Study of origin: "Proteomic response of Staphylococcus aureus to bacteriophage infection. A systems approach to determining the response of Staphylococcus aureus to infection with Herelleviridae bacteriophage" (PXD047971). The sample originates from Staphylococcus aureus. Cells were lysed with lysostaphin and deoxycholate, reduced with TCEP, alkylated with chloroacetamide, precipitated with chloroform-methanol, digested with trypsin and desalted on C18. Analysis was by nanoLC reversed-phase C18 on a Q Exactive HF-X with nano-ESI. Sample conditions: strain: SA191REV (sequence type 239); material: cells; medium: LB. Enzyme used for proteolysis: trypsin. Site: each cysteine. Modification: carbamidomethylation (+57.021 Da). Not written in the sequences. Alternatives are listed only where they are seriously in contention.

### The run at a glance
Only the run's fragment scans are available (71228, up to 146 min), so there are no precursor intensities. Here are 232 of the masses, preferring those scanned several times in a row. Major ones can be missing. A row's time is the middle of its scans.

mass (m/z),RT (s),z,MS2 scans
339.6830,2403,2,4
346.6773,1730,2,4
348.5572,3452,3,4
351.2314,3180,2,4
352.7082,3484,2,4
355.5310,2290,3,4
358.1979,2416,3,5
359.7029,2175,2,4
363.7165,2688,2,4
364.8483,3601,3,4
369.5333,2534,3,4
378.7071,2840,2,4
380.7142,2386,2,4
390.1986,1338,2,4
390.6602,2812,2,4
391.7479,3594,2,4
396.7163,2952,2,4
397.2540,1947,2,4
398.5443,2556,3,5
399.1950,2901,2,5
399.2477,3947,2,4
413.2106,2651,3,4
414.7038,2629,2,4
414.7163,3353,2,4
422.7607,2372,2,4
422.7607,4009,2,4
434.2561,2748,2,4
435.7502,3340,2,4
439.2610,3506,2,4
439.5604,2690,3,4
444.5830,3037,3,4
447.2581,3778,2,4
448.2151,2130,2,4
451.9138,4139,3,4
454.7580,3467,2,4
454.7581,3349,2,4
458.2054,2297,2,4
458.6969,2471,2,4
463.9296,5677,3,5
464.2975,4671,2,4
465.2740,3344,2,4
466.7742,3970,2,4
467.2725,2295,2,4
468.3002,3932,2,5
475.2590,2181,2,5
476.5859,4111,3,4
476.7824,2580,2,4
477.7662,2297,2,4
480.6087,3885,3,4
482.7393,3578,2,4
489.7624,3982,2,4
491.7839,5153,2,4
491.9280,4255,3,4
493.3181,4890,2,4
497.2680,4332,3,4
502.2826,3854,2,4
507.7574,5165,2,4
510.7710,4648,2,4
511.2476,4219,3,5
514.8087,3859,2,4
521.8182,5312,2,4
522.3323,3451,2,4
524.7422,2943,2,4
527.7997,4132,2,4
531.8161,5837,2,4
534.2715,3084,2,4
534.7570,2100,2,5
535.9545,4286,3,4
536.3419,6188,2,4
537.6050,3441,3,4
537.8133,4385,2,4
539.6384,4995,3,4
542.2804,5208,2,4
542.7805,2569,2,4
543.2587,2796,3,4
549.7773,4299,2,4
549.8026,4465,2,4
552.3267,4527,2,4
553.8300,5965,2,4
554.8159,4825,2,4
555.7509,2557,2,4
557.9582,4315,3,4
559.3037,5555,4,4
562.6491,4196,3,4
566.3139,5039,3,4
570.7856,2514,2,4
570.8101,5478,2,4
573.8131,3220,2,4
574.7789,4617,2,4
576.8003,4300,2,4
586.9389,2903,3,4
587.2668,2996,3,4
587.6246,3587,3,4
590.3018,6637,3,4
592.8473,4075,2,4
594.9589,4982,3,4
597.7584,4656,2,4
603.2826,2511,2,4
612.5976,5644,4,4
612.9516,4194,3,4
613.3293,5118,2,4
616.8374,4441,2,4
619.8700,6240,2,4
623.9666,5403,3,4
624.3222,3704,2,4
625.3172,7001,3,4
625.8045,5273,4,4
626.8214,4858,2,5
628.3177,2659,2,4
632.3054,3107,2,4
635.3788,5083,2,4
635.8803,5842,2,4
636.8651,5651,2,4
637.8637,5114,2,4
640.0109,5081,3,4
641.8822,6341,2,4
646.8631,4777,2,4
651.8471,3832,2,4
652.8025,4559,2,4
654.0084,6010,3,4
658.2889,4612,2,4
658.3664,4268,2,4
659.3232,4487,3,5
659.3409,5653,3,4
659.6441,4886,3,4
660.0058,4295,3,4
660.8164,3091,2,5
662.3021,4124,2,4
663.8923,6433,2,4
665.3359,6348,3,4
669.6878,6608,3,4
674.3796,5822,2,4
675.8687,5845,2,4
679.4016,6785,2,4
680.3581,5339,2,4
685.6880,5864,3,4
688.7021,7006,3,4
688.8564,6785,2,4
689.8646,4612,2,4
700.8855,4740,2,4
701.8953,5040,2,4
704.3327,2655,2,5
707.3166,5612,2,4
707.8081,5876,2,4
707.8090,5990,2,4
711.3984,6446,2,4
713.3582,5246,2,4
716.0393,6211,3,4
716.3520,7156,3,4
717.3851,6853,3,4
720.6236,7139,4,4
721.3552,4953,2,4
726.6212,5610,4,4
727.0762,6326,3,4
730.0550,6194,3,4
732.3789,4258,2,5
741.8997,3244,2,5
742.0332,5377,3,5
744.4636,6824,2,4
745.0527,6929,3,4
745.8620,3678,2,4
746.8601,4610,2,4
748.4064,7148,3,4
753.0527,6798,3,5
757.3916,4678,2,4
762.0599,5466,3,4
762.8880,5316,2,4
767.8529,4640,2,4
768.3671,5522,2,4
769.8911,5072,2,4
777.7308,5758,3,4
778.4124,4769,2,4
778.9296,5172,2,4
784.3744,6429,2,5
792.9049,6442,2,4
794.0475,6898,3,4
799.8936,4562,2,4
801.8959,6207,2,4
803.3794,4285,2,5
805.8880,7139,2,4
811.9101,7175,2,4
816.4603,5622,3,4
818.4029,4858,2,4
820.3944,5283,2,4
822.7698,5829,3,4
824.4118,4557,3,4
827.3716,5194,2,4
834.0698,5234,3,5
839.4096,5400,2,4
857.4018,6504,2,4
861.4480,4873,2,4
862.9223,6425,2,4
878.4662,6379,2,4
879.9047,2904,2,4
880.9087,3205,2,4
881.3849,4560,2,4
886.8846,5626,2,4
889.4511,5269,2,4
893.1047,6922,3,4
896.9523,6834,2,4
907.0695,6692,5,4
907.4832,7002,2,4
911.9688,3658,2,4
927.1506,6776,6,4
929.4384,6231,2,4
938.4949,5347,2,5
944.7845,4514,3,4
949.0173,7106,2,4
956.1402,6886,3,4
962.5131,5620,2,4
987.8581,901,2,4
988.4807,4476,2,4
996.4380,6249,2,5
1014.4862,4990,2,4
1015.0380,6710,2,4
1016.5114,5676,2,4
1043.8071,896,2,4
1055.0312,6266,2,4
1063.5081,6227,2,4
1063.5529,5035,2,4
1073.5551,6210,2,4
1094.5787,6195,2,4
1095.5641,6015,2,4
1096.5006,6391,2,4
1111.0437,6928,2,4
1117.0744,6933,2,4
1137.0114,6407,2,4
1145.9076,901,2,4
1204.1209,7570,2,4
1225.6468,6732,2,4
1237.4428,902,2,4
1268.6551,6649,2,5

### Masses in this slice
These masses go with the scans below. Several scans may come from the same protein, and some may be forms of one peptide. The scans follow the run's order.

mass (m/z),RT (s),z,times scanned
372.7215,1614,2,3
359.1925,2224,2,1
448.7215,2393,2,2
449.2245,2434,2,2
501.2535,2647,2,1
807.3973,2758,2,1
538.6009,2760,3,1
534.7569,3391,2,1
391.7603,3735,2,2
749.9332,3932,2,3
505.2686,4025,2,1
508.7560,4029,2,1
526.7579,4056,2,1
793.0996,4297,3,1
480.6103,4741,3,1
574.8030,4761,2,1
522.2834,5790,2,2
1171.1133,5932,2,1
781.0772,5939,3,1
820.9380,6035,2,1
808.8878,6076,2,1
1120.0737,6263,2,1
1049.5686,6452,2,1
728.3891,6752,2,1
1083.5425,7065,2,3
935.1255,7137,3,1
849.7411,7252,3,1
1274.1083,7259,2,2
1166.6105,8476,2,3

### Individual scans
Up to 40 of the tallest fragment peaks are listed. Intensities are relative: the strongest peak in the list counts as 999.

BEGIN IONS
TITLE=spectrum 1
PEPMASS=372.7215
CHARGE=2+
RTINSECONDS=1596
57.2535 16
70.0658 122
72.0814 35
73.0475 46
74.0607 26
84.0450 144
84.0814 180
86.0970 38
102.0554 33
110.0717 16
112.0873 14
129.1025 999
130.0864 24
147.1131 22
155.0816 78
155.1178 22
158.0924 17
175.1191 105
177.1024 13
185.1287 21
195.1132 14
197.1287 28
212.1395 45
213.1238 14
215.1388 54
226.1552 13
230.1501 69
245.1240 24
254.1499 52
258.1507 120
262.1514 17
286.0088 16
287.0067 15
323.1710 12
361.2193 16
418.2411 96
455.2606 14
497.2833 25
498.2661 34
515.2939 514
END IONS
Peaks accounted for:
P immonium	70.0658
V immonium	72.0814
a1	74.0607
K-NH3 immonium	84.0814
R-NH3 immonium	112.0873
PG internal	155.0816
y1-NH3	158.0924
y1	175.1191
b2-H2O	212.1395
b2-NH3	213.1238
KP internal	226.1552
b2	230.1501
y2-NH3	245.1240
PGV internal	254.1499
y5^2	258.1507
y2	262.1514
y3	361.2193
y4	418.2411
y5-H2O	497.2833
y5-NH3	498.2661
y5	515.2939
Candidate sequences:
#1 TKPGVSR (99%)
Source protein: Phosphate acetyltransferase (pta, P65862)

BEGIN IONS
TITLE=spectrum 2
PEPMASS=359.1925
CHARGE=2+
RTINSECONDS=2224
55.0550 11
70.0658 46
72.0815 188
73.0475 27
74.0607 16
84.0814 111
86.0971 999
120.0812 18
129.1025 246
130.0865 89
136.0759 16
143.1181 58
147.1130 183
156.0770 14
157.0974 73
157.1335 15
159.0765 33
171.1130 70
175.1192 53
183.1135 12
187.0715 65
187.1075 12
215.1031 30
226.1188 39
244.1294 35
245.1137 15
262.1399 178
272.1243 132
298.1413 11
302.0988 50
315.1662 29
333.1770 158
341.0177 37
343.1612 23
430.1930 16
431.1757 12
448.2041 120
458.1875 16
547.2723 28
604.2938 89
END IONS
Peaks accounted for:
V immonium	72.0815
K-NH3 immonium	84.0814
L/I immonium	86.0971
y1-H2O	129.1025
y1-NH3	130.0865
a2	143.1181
y1	147.1130
GV internal	157.0974
DA-CO internal	159.0765
b2	171.1130
DA internal	187.0715
VD-CO internal	187.1075
VD internal	215.1031
y2-H2O	244.1294
y2-NH3	245.1137
y2	262.1399
GVD internal	272.1243
DAD internal	302.0988
y3-H2O	315.1662
y3	333.1770
GVDA internal	343.1612
y4-H2O	430.1930
y4-NH3	431.1757
y4	448.2041
y5	547.2723
y6	604.2938
Candidate sequences:
#1 LGVDADK (95%)
Source protein: Acyl carrier protein (acpP, P0A001)

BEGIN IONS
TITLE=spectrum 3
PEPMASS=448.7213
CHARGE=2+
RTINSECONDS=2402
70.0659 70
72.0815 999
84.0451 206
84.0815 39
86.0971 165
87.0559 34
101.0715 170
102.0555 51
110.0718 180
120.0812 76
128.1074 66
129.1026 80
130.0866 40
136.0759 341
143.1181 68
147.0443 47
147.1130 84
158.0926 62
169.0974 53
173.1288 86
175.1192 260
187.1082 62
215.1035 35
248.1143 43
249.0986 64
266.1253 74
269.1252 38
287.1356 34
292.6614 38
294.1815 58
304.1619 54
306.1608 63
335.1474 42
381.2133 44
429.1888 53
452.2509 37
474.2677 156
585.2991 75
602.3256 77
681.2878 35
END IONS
Peaks accounted for:
V immonium	72.0815
E-H2O immonium	84.0451
K-NH3 immonium	84.0815
E immonium	102.0555
F immonium	120.0812
y1-H2O	129.1026
y1-NH3	130.0866
y1	147.1130
a2	173.1288
y2	294.1815
y3	381.2133
y4	452.2509
Candidate sequences:
#1 VTEDASFK (99%)
Source protein: Acyl carrier protein (acpP, P0A001)

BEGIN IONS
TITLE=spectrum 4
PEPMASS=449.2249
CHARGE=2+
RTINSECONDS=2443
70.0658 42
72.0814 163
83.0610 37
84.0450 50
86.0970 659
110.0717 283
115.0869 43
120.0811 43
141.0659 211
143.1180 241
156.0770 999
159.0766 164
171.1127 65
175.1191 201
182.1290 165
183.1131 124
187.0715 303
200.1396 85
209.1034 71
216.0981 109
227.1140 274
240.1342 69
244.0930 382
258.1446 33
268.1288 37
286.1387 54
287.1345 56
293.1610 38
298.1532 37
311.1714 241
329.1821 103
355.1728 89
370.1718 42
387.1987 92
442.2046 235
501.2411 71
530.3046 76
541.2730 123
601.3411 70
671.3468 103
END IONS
Peaks accounted for:
V immonium	72.0814
L/I immonium	86.0970
H immonium	110.0717
GL-CO internal	143.1180
y1	156.0770
a2	159.0766
GL internal	171.1127
b2	187.0715
y2-H2O	209.1034
a3	216.0981
y2	227.1140
b3	244.0930
DGL internal	286.1387
SGAA internal	287.1345
y3	298.1532
y4	355.1728
y5	442.2046
y6	541.2730
Candidate sequences:
#1 ADGLVSGAAH (99%)
Source protein: Phosphate acetyltransferase (pta, P65862)

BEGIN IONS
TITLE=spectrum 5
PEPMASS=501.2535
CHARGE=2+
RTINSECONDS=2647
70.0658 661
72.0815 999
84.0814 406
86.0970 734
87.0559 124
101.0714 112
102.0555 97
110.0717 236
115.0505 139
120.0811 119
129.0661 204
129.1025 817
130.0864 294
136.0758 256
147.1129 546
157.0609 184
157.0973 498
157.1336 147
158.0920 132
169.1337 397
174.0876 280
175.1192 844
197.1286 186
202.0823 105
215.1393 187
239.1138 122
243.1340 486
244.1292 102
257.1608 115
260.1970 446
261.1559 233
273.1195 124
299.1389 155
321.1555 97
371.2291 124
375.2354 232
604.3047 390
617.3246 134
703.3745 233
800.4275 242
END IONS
Peaks accounted for:
P immonium	70.0658
V immonium	72.0815
L/I immonium	86.0970
a1	87.0559
y1-NH3	158.0920
PV-CO internal	169.1337
a2	174.0876
y1	175.1192
PV internal	197.1286
b2	202.0823
b3	299.1389
y3	375.2354
y5	604.3047
y6	703.3745
y7	800.4275
Candidate sequences:
#1 NSPVNDLSR (99%)
Source protein: Phosphate acetyltransferase (pta, P65862)

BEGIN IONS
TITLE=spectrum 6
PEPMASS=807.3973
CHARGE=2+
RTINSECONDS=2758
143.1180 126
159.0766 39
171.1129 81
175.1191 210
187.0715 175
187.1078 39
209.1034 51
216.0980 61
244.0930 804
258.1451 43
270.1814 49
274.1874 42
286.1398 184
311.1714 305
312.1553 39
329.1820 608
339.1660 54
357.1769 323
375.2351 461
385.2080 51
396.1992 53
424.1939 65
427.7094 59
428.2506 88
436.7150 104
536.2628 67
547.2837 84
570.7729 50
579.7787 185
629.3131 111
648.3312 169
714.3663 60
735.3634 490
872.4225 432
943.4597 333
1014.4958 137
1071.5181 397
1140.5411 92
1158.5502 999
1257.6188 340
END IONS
Against scan 4, the neutral mass is about 716.34 Da heavier. Shared peaks include that scan's b2 and b3. Shifted by that mass: that scan's y1 to 872.4225 (y8 here), y2 to 943.4597 (y9 here), y3 to 1014.4958 (y10 here), y4 to 1071.5181 (y11 here), y5 to 1158.5502 (y12 here).
Peaks accounted for:
GL-CO internal	143.1180
a2	159.0766
GL internal	171.1129
y1	175.1191
b2	187.0715
VS internal	187.1078
AH internal	209.1034
a3	216.0980
b3	244.0930
GLV internal	270.1814
y2	274.1874
DGL internal	286.1398
a4	329.1820
b4-H2O	339.1660
b4	357.1769
y3	375.2351
DGLV internal	385.2080
y8-H2O^2	427.7094
y8^2	436.7150
y11^2	536.2628
y5	547.2837
y12-H2O^2	570.7729
y12^2	579.7787
y13^2	629.3131
y6	648.3312
y15^2	714.3663
y7	735.3634
y8	872.4225
y9	943.4597
y10	1014.4958
y11	1071.5181
y12-H2O	1140.5411
y12	1158.5502
y13	1257.6188
Candidate sequences:
#1 ADGLVSGAAHSTGDTVR (99%)
Source protein: Phosphate acetyltransferase (pta, P65862)

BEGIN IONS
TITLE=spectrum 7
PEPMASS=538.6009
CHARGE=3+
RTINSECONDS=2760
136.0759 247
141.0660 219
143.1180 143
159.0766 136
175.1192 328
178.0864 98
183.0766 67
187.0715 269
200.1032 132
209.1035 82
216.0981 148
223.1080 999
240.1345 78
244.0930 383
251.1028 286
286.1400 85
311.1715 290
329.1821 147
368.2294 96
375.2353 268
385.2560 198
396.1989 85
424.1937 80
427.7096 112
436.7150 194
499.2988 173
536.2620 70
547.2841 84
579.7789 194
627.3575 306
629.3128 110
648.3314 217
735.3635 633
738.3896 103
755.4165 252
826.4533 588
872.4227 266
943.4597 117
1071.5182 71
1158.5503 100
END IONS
Same neutral mass as scan 6, in a different charge state and at about the same time. Shared peaks include scan 6's y8, y8^2, y9, y11, y11^2, y12, y12^2 and y13^2.
Peaks accounted for:
a2	159.0766
y1	175.1192
b2	187.0715
GAA internal	200.1032
AH internal	209.1035
a3	216.0981
b3	244.0930
DGL internal	286.1400
y3	375.2353
y8-H2O^2	427.7096
y8^2	436.7150
y11^2	536.2620
y5	547.2841
y12^2	579.7789
y13^2	629.3128
y6	648.3314
y7	735.3635
y8	872.4227
y9	943.4597
y11	1071.5182
y12	1158.5503
Candidate sequences:
#1 ADGLVSGAAHSTGDTVR (99%)
Source protein: Phosphate acetyltransferase (pta, P65862)

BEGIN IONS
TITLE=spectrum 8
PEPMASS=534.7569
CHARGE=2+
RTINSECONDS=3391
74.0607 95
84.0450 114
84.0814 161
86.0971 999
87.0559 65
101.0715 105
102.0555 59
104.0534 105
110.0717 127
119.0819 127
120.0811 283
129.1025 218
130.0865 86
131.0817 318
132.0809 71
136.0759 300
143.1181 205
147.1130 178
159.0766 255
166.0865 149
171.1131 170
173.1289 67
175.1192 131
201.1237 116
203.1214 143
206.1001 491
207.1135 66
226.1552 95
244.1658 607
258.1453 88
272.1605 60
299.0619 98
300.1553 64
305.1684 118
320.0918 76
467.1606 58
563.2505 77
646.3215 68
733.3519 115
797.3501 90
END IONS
Peaks accounted for:
K-NH3 immonium	84.0814
L/I immonium	86.0971
M immonium	104.0534
F immonium	120.0811
y1-H2O	129.1025
y1-NH3	130.0865
a2	131.0817
y1	147.1130
b2	159.0766
LS-CO internal	173.1289
LS internal	201.1237
y2-H2O	226.1552
y2	244.1658
b3	272.1605
GM(+15.99)D internal	320.0918
FGM(+15.99)D internal	467.1606
y5	563.2505
y6-CH4SO	646.3215
y7-CH4SO	733.3519
y7	797.3501
Candidate sequences:
#1 SALSFGM(+15.99)DPK (99%)
Source protein: Phosphate acetyltransferase (pta, P65862)

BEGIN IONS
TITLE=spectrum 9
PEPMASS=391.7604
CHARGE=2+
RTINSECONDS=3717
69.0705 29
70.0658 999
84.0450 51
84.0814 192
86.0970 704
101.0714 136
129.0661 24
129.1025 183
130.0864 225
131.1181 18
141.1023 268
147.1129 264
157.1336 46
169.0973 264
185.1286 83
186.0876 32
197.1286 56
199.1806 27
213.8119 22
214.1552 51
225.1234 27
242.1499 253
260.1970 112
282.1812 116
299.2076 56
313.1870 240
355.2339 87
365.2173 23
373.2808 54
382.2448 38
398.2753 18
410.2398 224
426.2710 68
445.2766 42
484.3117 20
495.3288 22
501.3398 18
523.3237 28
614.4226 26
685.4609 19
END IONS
Peaks accounted for:
P immonium	70.0658
Q-NH3 immonium	84.0450
K-NH3 immonium	84.0814
L/I immonium	86.0970
Q immonium	101.0714
y1-H2O	129.1025
y1-NH3	130.0864
a2	141.1023
y1	147.1129
AL-CO internal	157.1336
b2	169.0973
AL internal	185.1286
LQ-CO internal	214.1552
LQ internal	242.1499
y2	260.1970
b3	282.1812
ALQ internal	313.1870
LQI internal	355.2339
y3	373.2808
a4	382.2448
b4	410.2398
ALQI internal	426.2710
y4-NH3	484.3117
a5	495.3288
y4	501.3398
b5	523.3237
y5	614.4226
y6	685.4609
Candidate sequences:
#1 PALQIIK (99%)
Source protein: Phosphate acetyltransferase (pta, P65862)

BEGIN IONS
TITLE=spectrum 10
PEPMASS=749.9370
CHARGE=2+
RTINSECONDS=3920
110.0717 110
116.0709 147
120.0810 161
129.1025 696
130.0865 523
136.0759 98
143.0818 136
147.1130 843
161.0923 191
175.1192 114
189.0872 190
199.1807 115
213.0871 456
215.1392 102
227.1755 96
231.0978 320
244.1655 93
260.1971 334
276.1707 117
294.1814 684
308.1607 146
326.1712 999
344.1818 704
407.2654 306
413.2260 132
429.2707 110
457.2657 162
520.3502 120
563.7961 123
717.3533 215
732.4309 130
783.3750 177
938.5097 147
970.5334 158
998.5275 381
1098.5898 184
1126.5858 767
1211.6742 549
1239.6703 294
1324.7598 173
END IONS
Relative to scan 9, the neutral mass is about 716.35 Da heavier. Recurring here: scan 9's y1 and y2. Moved by the same mass: that scan's b3 to 998.5275 (b10 here), b4 to 1126.5858 (b11 here), b5 to 1239.6703 (b12 here).
Peaks accounted for:
y1-H2O	129.1025
y1-NH3	130.0865
y1	147.1130
a2	161.0923
b2	189.0872
y2	260.1971
b11^2	563.7961
b7	717.3533
a10	970.5334
b10	998.5275
a11	1098.5898
b11	1126.5858
a12	1211.6742
b12	1239.6703
Candidate sequences:
#1 STGDTVRPALQIIK (85%)
#2 other (15%)
Source protein: Phosphate acetyltransferase (pta, P65862)

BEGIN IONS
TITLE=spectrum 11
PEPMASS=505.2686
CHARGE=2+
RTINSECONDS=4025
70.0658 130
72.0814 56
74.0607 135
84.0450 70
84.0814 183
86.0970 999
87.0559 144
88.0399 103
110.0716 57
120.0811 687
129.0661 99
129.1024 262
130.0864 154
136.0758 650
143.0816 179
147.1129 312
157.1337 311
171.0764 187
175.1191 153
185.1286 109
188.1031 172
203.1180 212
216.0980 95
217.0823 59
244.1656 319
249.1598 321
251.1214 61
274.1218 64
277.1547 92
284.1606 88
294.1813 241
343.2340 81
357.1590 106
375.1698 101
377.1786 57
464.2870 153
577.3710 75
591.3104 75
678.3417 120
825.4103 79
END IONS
Peaks accounted for:
T immonium	74.0607
L/I immonium	86.0970
D immonium	88.0399
F immonium	120.0811
a2	157.1337
y1	175.1191
b2	185.1286
y3	377.1786
y5	591.3104
y6	678.3417
y7	825.4103
Candidate sequences:
#1 ALFSTISDR (99%)
Source protein: Monofunctional glycosyltransferase (mgt, Q99T05)

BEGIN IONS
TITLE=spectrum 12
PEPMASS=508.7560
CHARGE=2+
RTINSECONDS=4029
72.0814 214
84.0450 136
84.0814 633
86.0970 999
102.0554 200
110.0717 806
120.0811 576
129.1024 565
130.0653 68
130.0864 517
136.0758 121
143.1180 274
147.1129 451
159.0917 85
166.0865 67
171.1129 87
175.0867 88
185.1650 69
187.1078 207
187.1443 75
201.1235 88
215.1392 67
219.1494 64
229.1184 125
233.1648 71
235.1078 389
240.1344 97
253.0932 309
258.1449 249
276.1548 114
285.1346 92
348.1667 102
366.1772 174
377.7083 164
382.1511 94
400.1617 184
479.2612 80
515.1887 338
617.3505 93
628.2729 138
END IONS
Peaks accounted for:
E-H2O immonium	84.0450
K-NH3 immonium	84.0814
L/I immonium	86.0970
E immonium	102.0554
H immonium	110.0717
F immonium	120.0811
y1-H2O	129.1024
y1-NH3	130.0864
y1	147.1129
DL-CO internal	201.1235
DL internal	229.1184
a2	235.1078
HD internal	253.0932
y2-H2O	258.1449
y2	276.1548
FH internal	285.1346
HDL internal	366.1772
y6^2	377.7083
b3-H2O	382.1511
b3	400.1617
HDLL internal	479.2612
b4	515.1887
y5	617.3505
b5	628.2729
Candidate sequences:
#1 DFHDLLEK (99%)
Source protein: AI-2E family transporter (GZ130_08585, A0ABD6JNX9)

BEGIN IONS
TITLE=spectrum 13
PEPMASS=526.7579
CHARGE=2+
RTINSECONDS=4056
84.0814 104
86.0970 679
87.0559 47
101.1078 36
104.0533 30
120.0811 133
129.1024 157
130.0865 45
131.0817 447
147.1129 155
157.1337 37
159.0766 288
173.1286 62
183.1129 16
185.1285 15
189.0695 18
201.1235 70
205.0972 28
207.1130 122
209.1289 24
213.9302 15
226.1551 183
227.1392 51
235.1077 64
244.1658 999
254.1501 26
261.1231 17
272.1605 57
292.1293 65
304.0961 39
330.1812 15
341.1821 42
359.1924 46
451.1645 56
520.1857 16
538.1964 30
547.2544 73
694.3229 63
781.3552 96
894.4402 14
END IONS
Against scan 8, the neutral mass is about 16.00 Da lighter. The peaks in common include that scan's b2, b3, y1 and y2. Moved by the same mass: that scan's y5 to 547.2544, y7 to 781.3552.
Peaks accounted for:
K-NH3 immonium	84.0814
L/I immonium	86.0970
K immonium	101.1078
M immonium	104.0533
F immonium	120.0811
y1-H2O	129.1024
y1-NH3	130.0865
a2	131.0817
y1	147.1129
AL-CO internal	157.1337
b2	159.0766
LS-CO internal	173.1286
LS-H2O internal	183.1129
AL internal	185.1285
GM internal	189.0695
LS internal	201.1235
FG internal	205.0972
SF-CO internal	207.1130
y2-H2O	226.1551
y2-NH3	227.1392
SF internal	235.1077
y2	244.1658
b3-H2O	254.1501
b3	272.1605
SFG internal	292.1293
GMD internal	304.0961
b4-H2O	341.1821
b4	359.1924
FGMD internal	451.1645
y5	547.2544
b7	694.3229
y7	781.3552
y8	894.4402
Candidate sequences:
#1 SALSFGMDPK (99%)
Source protein: Phosphate acetyltransferase (pta, P65862)

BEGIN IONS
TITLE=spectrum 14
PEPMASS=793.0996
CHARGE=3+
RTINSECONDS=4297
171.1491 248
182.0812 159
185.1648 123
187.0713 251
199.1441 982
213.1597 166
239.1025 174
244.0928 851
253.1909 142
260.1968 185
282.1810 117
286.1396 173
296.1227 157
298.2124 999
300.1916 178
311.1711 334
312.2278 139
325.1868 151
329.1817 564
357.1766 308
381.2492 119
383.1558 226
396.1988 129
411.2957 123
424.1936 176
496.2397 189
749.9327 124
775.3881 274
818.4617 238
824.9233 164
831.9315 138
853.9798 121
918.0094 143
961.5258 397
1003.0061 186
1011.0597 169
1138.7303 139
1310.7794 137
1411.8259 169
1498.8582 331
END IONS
Compared with scan 7, the neutral mass is about 763.50 Da heavier. The peaks in common include scan 7's b2 and b3. Shifted by that mass, divided by the ion's charge: scan 7's y3 to 1138.7303 (y10 here), y5 to 1310.7794 (y12 here), y6 to 1411.8259 (y13 here), y7 to 1498.8582 (y14 here), y8^2 to 818.4617 (y15^2 here).
Peaks accounted for:
b2	187.0713
b3	244.0928
y2	260.1968
PAL internal	282.1810
DGL internal	286.1396
LVS internal	300.1916
a4	329.1817
b4	357.1766
y14^2	749.9327
y15^2	818.4617
y16^2	853.9798
y18^2	918.0094
y19^2	961.5258
b21^2	1003.0061
y20^2	1011.0597
y10	1138.7303
y12	1310.7794
y13	1411.8259
y14	1498.8582
Candidate sequences:
#1 ADGLVSGAAHSTGDTVRPALQIIK (99%)
Source protein: Phosphate acetyltransferase (pta, P65862)

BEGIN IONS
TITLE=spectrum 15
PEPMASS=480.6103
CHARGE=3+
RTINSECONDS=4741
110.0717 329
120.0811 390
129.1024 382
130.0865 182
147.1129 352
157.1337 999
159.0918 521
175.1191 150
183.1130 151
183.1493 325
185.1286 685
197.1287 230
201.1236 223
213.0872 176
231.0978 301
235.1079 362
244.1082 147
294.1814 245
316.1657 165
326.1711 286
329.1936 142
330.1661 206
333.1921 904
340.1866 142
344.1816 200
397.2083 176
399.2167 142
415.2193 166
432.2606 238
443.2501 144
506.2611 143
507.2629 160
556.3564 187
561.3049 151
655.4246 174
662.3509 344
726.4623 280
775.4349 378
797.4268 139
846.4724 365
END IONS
Peaks accounted for: no assignments
Candidate sequences: unassigned
Part of the spectrum fits: IALTEVWK [z=2] - y1 147.1129, b2 185.1286, y2 333.1921, y3 432.2606, y4 561.3049, y5 662.3509, y6 775.4349, y7 846.4724

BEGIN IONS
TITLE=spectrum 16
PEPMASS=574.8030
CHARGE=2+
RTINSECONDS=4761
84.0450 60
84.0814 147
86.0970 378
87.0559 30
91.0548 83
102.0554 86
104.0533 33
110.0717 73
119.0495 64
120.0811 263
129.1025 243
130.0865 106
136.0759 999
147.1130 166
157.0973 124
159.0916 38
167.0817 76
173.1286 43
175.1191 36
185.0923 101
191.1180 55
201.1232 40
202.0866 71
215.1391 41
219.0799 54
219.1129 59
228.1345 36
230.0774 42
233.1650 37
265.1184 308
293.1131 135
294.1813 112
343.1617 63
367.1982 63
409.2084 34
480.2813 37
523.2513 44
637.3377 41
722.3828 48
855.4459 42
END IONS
Peaks accounted for:
E-H2O immonium	84.0450
K-NH3 immonium	84.0814
L/I immonium	86.0970
N immonium	87.0559
E immonium	102.0554
y1-H2O	129.1025
y1-NH3	130.0865
Y immonium	136.0759
y1	147.1130
a2	157.0973
b2-H2O	167.0817
SL-CO internal	173.1286
b2	185.0923
SL internal	201.1232
NI internal	228.1345
y3	367.1982
b4-H2O	409.2084
y4	480.2813
y7	722.3828
Candidate sequences:
#1 PSLEAGNIGYK (99%)
Source protein: Phosphate acetyltransferase (pta, P65862)

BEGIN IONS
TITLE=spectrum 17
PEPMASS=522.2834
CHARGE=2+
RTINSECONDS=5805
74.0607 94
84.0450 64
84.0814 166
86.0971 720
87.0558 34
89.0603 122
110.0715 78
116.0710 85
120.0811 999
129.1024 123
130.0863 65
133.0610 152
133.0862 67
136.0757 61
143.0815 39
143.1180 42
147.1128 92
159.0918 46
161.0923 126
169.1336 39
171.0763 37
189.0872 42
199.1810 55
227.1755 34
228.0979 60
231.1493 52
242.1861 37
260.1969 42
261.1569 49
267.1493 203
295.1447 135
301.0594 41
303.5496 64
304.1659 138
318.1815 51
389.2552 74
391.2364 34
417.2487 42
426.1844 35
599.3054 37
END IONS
Peaks accounted for:
a1	74.0607
K-NH3 immonium	84.0814
L/I immonium	86.0971
F immonium	120.0811
y1-H2O	129.1024
y1-NH3	130.0863
y1	147.1128
a2	161.0923
b2-H2O	171.0763
b2	189.0872
b3-H2O	228.0979
y2-H2O	242.1861
y2	260.1969
FF-CO internal	267.1493
FF internal	295.1447
GIF internal	318.1815
y3	391.2364
FFM internal	426.1844
Candidate sequences:
#1 TSGIFFMIK (99%)
Source protein: Phosphate acetyltransferase (pta, P65862)

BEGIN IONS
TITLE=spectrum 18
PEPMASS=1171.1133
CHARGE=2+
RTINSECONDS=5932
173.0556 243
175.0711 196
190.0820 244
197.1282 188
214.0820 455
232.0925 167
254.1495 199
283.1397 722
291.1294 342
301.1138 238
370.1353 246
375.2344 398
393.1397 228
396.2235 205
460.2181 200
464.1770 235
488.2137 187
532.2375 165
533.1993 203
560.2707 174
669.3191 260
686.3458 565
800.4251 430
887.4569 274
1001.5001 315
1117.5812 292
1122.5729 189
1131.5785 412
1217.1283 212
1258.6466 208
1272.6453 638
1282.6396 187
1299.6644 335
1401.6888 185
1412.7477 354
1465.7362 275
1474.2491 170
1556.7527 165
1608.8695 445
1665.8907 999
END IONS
Peaks accounted for:
VGP internal	254.1495
y3	375.2344
GGYD internal	393.1397
b5-H2O	488.2137
y6-NH3	686.3458
y7	800.4251
y8	887.4569
y9	1001.5001
y12-NH3	1282.6396
y12	1299.6644
y13	1412.7477
y15	1608.8695
y16	1665.8907
Candidate sequences:
#1 LGGYDAVGPVLQGLNSPVNDLSR (90%)
Source protein: Phosphate acetyltransferase (pta, P65862)

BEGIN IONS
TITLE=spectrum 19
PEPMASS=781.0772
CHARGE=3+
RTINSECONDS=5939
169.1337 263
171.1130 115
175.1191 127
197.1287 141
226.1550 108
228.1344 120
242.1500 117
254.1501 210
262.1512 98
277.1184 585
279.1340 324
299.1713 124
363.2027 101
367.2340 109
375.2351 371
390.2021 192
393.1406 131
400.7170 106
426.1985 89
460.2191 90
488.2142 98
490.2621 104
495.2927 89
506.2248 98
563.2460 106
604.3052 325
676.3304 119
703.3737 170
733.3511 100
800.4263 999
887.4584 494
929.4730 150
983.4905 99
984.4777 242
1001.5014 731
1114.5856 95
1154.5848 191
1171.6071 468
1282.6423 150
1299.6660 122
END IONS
The same neutral mass as scan 18, at another charge and at about the same time. Shared peaks include that scan's y3, y7, y8, y9 and y12.
Peaks accounted for:
PV-CO internal	169.1337
b2	171.1130
y1	175.1191
PV internal	197.1287
b3	228.1344
LQ internal	242.1500
VGP internal	254.1501
y2	262.1512
LQG internal	299.1713
GPVL internal	367.2340
y3	375.2351
GGYD internal	393.1406
y7^2	400.7170
PVND internal	426.1985
b5-H2O	488.2142
y4	490.2621
PVLQG internal	495.2927
b5	506.2248
y5	604.3052
b7	676.3304
y6	703.3737
b8	733.3511
y7	800.4263
y8	887.4584
b10	929.4730
y9-H2O	983.4905
y9-NH3	984.4777
y9	1001.5014
y10	1114.5856
y11-NH3	1154.5848
y11	1171.6071
y12-NH3	1282.6423
y12	1299.6660
Candidate sequences:
#1 LGGYDAVGPVLQGLNSPVNDLSR (99%)
Source protein: Phosphate acetyltransferase (pta, P65862)

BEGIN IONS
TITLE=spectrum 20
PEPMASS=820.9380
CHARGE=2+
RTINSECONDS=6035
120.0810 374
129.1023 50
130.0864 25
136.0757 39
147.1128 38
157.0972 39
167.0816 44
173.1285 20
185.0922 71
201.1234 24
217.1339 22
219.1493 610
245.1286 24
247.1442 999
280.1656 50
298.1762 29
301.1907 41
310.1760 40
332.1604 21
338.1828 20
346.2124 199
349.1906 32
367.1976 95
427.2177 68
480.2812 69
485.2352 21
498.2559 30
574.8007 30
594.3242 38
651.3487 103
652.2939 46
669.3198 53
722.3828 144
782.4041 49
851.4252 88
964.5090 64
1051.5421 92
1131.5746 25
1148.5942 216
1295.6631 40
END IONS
Against scan 16, the neutral mass is about 492.27 Da heavier. Shared peaks include that scan's y1, y3, y4 and y7.
Peaks accounted for:
F immonium	120.0810
y1-H2O	129.1023
y1-NH3	130.0864
Y immonium	136.0757
y1	147.1128
PS-CO internal	157.0972
PS-H2O internal	167.0816
SL-CO internal	173.1285
PS internal	185.0922
SL internal	201.1234
FP-CO internal	217.1339
a2	219.1493
FP internal	245.1286
b2	247.1442
PSL-H2O internal	280.1656
PSL internal	298.1762
y2	310.1760
FPS internal	332.1604
b3	346.2124
y3	367.1976
PSLE internal	427.2177
y4	480.2812
PSLEA internal	498.2559
y11^2	574.8007
y5	594.3242
y6	651.3487
y7	722.3828
y8	851.4252
y9	964.5090
y10	1051.5421
y11-NH3	1131.5746
y11	1148.5942
y12	1295.6631
Candidate sequences:
#1 VFVFPSLEAGNIGYK (99%)
Source protein: Phosphate acetyltransferase (pta, P65862)

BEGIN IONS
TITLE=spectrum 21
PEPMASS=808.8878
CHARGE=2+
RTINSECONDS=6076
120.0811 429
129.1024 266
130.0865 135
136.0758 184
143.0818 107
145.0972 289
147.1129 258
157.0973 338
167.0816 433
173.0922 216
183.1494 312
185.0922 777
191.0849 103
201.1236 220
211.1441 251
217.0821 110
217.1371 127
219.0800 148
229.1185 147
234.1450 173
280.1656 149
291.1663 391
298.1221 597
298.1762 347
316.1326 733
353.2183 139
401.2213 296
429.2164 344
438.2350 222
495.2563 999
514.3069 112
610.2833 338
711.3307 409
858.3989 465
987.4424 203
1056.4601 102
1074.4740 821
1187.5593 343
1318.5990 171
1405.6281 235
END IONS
Peaks accounted for:
F immonium	120.0811
y1-H2O	129.1024
y1-NH3	130.0865
y1	147.1129
PS-CO internal	157.0973
PS-H2O internal	167.0816
a2	183.1494
PS internal	185.0922
SM-CO internal	191.0849
LS internal	201.1236
b2	211.1441
SE internal	217.0821
SM internal	219.0800
y2	234.1450
b3-H2O	280.1656
y3	291.1663
PSM-H2O internal	298.1221
b3	298.1762
PSM internal	316.1326
a4	401.2213
b4	429.2164
y4	438.2350
y5	495.2563
y6	610.2833
y7	711.3307
y8	858.3989
y9	987.4424
y10-H2O	1056.4601
y10	1074.4740
y11	1187.5593
y12	1318.5990
y13	1405.6281
Candidate sequences:
#1 IPSMLSEFTDGFGSK at M+1 (99%)
Source protein: AI-2E family transporter (GZ130_08585, A0ABD6JNX9)

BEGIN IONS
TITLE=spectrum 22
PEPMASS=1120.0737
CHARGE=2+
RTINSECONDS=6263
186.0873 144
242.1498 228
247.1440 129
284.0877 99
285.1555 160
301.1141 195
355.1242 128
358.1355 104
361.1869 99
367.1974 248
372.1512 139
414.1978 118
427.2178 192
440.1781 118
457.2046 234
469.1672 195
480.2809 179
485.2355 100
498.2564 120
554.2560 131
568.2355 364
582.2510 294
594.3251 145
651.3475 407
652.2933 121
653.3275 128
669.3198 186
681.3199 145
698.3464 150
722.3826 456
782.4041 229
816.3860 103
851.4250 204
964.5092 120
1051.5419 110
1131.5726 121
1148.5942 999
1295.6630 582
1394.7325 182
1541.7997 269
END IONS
Compared with scan 20, the neutral mass is about 598.27 Da heavier. Recurring here: scan 20's y5, y6, y7, y8, y9, y10, y11 and y12.
Peaks accounted for:
QG internal	186.0873
b2	242.1498
VF internal	247.1440
ANV internal	285.1555
QGD internal	301.1141
GDAN internal	358.1355
NVF internal	361.1869
y3	367.1974
QGDA internal	372.1512
b4	414.1978
PSLE internal	427.2178
y4	480.2809
b5	485.2355
PSLEA internal	498.2564
b6-NH3	582.2510
y5	594.3251
y6	651.3475
b7-NH3	681.3199
b7	698.3464
y7	722.3826
y8	851.4250
y9	964.5092
y10	1051.5419
y11-NH3	1131.5726
y11	1148.5942
y12	1295.6630
y13	1394.7325
y14	1541.7997
Candidate sequences:
#1 LQGDANVFVFPSLEAGNIGYK (75%)
#2 IQGDANVFVFPSLEAGNIGYK (20%)
Source protein: Phosphate acetyltransferase (pta, P65862)

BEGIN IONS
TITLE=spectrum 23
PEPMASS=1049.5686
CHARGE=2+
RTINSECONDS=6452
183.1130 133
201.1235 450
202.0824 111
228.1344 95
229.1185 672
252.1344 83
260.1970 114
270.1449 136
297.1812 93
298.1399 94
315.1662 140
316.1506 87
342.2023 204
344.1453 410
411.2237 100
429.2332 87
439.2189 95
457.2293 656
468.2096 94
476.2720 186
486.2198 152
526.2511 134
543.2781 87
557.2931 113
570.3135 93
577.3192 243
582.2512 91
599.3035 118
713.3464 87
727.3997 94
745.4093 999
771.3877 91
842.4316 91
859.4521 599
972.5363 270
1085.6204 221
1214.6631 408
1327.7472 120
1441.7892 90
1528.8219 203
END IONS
Peaks accounted for:
a2	201.1235
SN internal	202.0824
NI internal	228.1344
b2	229.1185
PAT-H2O internal	252.1344
y2	260.1970
PAT internal	270.1449
DIS-H2O internal	298.1399
ISN internal	315.1662
DIS internal	316.1506
b3	342.2023
DLD internal	344.1453
a4	429.2332
b4-H2O	439.2189
b4	457.2293
y4	476.2720
PATSE internal	486.2198
b5	570.3135
y5	577.3192
PATSEL internal	599.3035
y7-H2O	727.3997
y7	745.4093
b7	771.3877
y8-NH3	842.4316
y8	859.4521
y9	972.5363
y10	1085.6204
y11	1214.6631
y12	1327.7472
y13	1441.7892
y14	1528.8219
Candidate sequences:
#1 LDLDISNIELINPATSELK (99%)
Source protein: Phosphate acetyltransferase (pta, P65862)

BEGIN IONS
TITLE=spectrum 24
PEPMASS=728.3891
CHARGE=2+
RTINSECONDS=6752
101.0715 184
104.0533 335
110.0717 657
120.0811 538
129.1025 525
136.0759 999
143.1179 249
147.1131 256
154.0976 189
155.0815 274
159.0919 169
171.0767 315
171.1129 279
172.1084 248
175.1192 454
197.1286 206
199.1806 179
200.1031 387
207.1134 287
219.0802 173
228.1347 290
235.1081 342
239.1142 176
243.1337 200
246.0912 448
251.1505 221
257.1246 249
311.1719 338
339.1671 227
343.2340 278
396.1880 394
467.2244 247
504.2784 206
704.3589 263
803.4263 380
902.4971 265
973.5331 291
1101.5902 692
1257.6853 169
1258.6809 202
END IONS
Peaks accounted for: no assignments
Candidate sequences: no reliable match
Part of the spectrum fits: QAGVGAAVVAELSER [z=2] - y1 175.1192, b2 200.1031, b3 257.1246, y4 504.2784, y6 704.3589, y7 803.4263, y8 902.4971, y9 973.5331, y11 1101.5902, y13 1257.6853

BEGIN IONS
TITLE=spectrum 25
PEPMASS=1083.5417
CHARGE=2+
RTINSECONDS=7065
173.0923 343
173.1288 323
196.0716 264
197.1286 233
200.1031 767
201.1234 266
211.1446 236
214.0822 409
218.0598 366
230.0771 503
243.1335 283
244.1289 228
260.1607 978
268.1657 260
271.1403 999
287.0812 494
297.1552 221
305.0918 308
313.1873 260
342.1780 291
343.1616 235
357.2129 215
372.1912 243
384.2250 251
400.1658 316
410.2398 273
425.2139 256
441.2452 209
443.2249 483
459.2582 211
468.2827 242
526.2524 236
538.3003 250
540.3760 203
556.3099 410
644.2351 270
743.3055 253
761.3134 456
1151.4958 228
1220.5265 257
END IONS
Peaks accounted for:
b2	218.0598
y2-NH3	243.1335
TAA internal	244.1289
y2	260.1607
AAQ internal	271.1403
b3-H2O	287.0812
b3	305.0918
y3-H2O	313.1873
AAQA internal	342.1780
ITAA internal	357.2129
TAAQ internal	372.1912
AQAL internal	384.2250
b4-H2O	400.1658
y4-H2O	441.2452
y4	459.2582
b6-H2O	644.2351
b7-H2O	743.3055
b7	761.3134
b10	1151.4958
b11-H2O	1220.5265
Candidate sequences:
#1 GCSIEDVYNLSIITAAQALQ (90%)
Source protein: Phosphate acetyltransferase (pta, P65862)

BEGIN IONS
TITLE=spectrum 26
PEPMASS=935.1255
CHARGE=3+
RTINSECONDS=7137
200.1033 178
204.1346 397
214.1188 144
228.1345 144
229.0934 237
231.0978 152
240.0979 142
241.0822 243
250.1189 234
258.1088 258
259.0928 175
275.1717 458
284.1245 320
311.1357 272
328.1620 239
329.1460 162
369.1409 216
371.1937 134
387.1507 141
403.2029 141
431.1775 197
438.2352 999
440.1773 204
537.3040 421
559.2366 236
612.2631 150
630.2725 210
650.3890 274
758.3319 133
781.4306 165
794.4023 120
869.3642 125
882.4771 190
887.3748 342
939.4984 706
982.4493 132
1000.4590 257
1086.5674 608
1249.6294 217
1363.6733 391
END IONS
Peaks accounted for:
QA internal	200.1033
y2	204.1346
NV internal	214.1188
LN internal	228.1345
NN internal	229.0934
TE internal	231.0978
EQ-H2O internal	240.0979
EE-H2O internal	241.0822
EQ internal	258.1088
EE internal	259.0928
y3	275.1717
b3-H2O	284.1245
EQA-H2O internal	311.1357
QAQ internal	328.1620
EQA internal	329.1460
EEQ-H2O internal	369.1409
QEL internal	371.1937
EEQ internal	387.1507
GTML internal	403.2029
b4	431.1775
y4	438.2352
y5	537.3040
b5	559.2366
b6-H2O	612.2631
b6	630.2725
y6	650.3890
b7	758.3319
y7	781.4306
b8-H2O	869.3642
y8	882.4771
b8	887.3748
y9	939.4984
b9-H2O	982.4493
b9	1000.4590
y10	1086.5674
y11	1249.6294
y12	1363.6733
Candidate sequences:
#1 ATEEQAQELLNNVNYFGTMLVYAGK (99%)
Source protein: Phosphate acetyltransferase (pta, P65862)

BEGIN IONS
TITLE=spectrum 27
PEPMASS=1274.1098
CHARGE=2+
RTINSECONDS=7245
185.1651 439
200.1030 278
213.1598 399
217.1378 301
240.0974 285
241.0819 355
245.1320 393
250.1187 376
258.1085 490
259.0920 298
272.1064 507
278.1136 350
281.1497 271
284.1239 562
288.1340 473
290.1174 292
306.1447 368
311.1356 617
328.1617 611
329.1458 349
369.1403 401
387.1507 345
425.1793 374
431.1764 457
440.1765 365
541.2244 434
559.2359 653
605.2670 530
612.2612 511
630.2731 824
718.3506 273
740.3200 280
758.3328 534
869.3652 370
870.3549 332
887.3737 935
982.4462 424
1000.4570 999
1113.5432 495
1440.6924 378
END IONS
Against scan 26, the neutral mass is about 256.15 Da lighter. Shared peaks include scan 26's b4, b5, b6, b7, b8 and b9. Shifted by that mass: scan 26's y5 to 281.1497 (y2 here).
Peaks accounted for:
LV-CO internal	185.1651
QA internal	200.1030
LV internal	213.1598
ML-CO internal	217.1378
EQ-H2O internal	240.0974
EE-H2O internal	241.0819
ML internal	245.1320
NY-CO internal	250.1187
EQ internal	258.1085
EE internal	259.0920
GTM-H2O internal	272.1064
NY internal	278.1136
y2	281.1497
b3-H2O	284.1239
FGT-H2O internal	288.1340
GTM internal	290.1174
FGT internal	306.1447
EQA-H2O internal	311.1356
QAQ internal	328.1617
EQA internal	329.1458
EEQ-H2O internal	369.1403
EEQ internal	387.1507
NYF internal	425.1793
b4	431.1764
b5-H2O	541.2244
b5	559.2359
b6-H2O	612.2612
b6	630.2731
b7-H2O	740.3200
b7	758.3328
b8-H2O	869.3652
b8-NH3	870.3549
b8	887.3737
b9-H2O	982.4462
b9	1000.4570
b10	1113.5432
b13	1440.6924
Candidate sequences:
#1 ATEEQAQELLNNVNYFGTMLVY (90%)
Source protein: Phosphate acetyltransferase (pta, P65862)

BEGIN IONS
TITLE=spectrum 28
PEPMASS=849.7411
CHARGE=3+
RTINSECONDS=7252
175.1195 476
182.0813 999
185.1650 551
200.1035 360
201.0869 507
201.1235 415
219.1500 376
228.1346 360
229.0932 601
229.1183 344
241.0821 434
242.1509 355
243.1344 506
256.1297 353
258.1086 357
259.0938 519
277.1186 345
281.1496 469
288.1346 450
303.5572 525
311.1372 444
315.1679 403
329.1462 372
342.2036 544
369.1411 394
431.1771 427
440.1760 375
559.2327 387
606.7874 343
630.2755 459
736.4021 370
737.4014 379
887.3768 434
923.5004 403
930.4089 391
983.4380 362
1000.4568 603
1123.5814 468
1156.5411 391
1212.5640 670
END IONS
The same neutral mass as scan 27, in a different charge state and at about the same time. Shared peaks include that scan's b4, b5, b6, b8, b9 and y2.
Peaks accounted for:
y1	182.0813
y2	281.1496
EQA-H2O internal	311.1372
EQA internal	329.1462
b4	431.1771
b5	559.2327
b6	630.2755
b8	887.3768
b9-NH3	983.4380
b9	1000.4568
Candidate sequences:
#1 ATEEQAQELLNNVNYFGTMLVY (90%)
Source protein: Phosphate acetyltransferase (pta, P65862)

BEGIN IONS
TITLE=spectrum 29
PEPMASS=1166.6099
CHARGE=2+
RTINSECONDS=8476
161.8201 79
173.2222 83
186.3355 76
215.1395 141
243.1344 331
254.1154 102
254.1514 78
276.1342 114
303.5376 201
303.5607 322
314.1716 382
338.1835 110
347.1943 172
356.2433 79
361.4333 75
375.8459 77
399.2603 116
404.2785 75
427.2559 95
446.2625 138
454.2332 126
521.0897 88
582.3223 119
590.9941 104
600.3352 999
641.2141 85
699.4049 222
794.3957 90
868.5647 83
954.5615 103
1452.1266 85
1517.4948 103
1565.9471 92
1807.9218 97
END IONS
Peaks accounted for:
a2	215.1395
b2	243.1344
VPG internal	254.1514
FQ internal	276.1342
b3	314.1716
y3	347.1943
a4	399.2603
b4	427.2559
y4	446.2625
PGVAE internal	454.2332
y6-H2O	582.3223
y6	600.3352
y7	699.4049
y10	954.5615
Candidate sequences:
#1 LEAIIDGEFQFDAAIVPGVAEK (90%)
Source protein: Phosphate acetyltransferase (pta, P65862)

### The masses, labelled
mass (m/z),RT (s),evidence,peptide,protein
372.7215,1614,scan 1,TKPGVSR,pta
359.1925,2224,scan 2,LGVDADK,acpP
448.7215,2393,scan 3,VTEDASFK,acpP
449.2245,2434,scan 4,ADGLVSGAAH,pta
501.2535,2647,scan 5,NSPVNDLSR,pta
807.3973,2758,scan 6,ADGLVSGAAHSTGDTVR,pta
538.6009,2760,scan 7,ADGLVSGAAHSTGDTVR,pta
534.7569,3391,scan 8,SALSFGM(+15.99)DPK,pta
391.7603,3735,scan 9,PALQIIK,pta
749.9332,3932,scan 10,STGDTVRPALQIIK,pta
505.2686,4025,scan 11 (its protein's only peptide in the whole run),ALFSTISDR,mgt (rests on one peptide)
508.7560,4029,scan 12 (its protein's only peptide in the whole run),DFHDLLEK,AI-2E family transporter (A0ABD6JNX9) (rests on one peptide)
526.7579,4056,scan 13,SALSFGMDPK,pta
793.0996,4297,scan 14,ADGLVSGAAHSTGDTVRPALQIIK,pta
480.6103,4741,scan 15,unassigned,-
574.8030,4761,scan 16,PSLEAGNIGYK,pta
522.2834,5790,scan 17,TSGIFFMIK,pta
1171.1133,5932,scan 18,LGGYDAVGPVLQGLNSPVNDLSR,pta
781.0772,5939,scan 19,LGGYDAVGPVLQGLNSPVNDLSR,pta
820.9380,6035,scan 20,VFVFPSLEAGNIGYK,pta
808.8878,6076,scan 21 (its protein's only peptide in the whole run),IPSMLSEFTDGFGSK at M+1,AI-2E family transporter (A0ABD6JNX9) (rests on one peptide)
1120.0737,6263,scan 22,LQGDANVFVFPSLEAGNIGYK (I or L uncertain),pta
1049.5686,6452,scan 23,LDLDISNIELINPATSELK,pta
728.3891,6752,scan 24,unassigned,-
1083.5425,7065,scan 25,GCSIEDVYNLSIITAAQALQ,pta
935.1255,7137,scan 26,ATEEQAQELLNNVNYFGTMLVYAGK,pta
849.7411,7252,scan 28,ATEEQAQELLNNVNYFGTMLVY,pta
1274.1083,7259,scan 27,ATEEQAQELLNNVNYFGTMLVY,pta
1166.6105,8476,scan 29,LEAIIDGEFQFDAAIVPGVAEK,pta

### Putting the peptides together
- Scans 1, 4, 5, 6, 7, 8, 9, 10, 13, 14, 16, 17, 18, 19, 20, 22, 23, 25, 26, 27, 28 and 29: 18 peptides of Phosphate acetyltransferase (pta, P65862). These scans cover residues 60-78, 93-157, 188-197, 233-254, 261-281 and 286-328 of its 328 residues.
- Scans 2 and 3: 2 peptides of Acyl carrier protein (acpP, P0A001). These scans cover residues 15-29 of its 77 residues.
- Scans 12 and 21: 2 peptides of AI-2E family transporter (GZ130_08585, A0ABD6JNX9). These scans cover residues 166-180 and 227-234 of its 402 residues.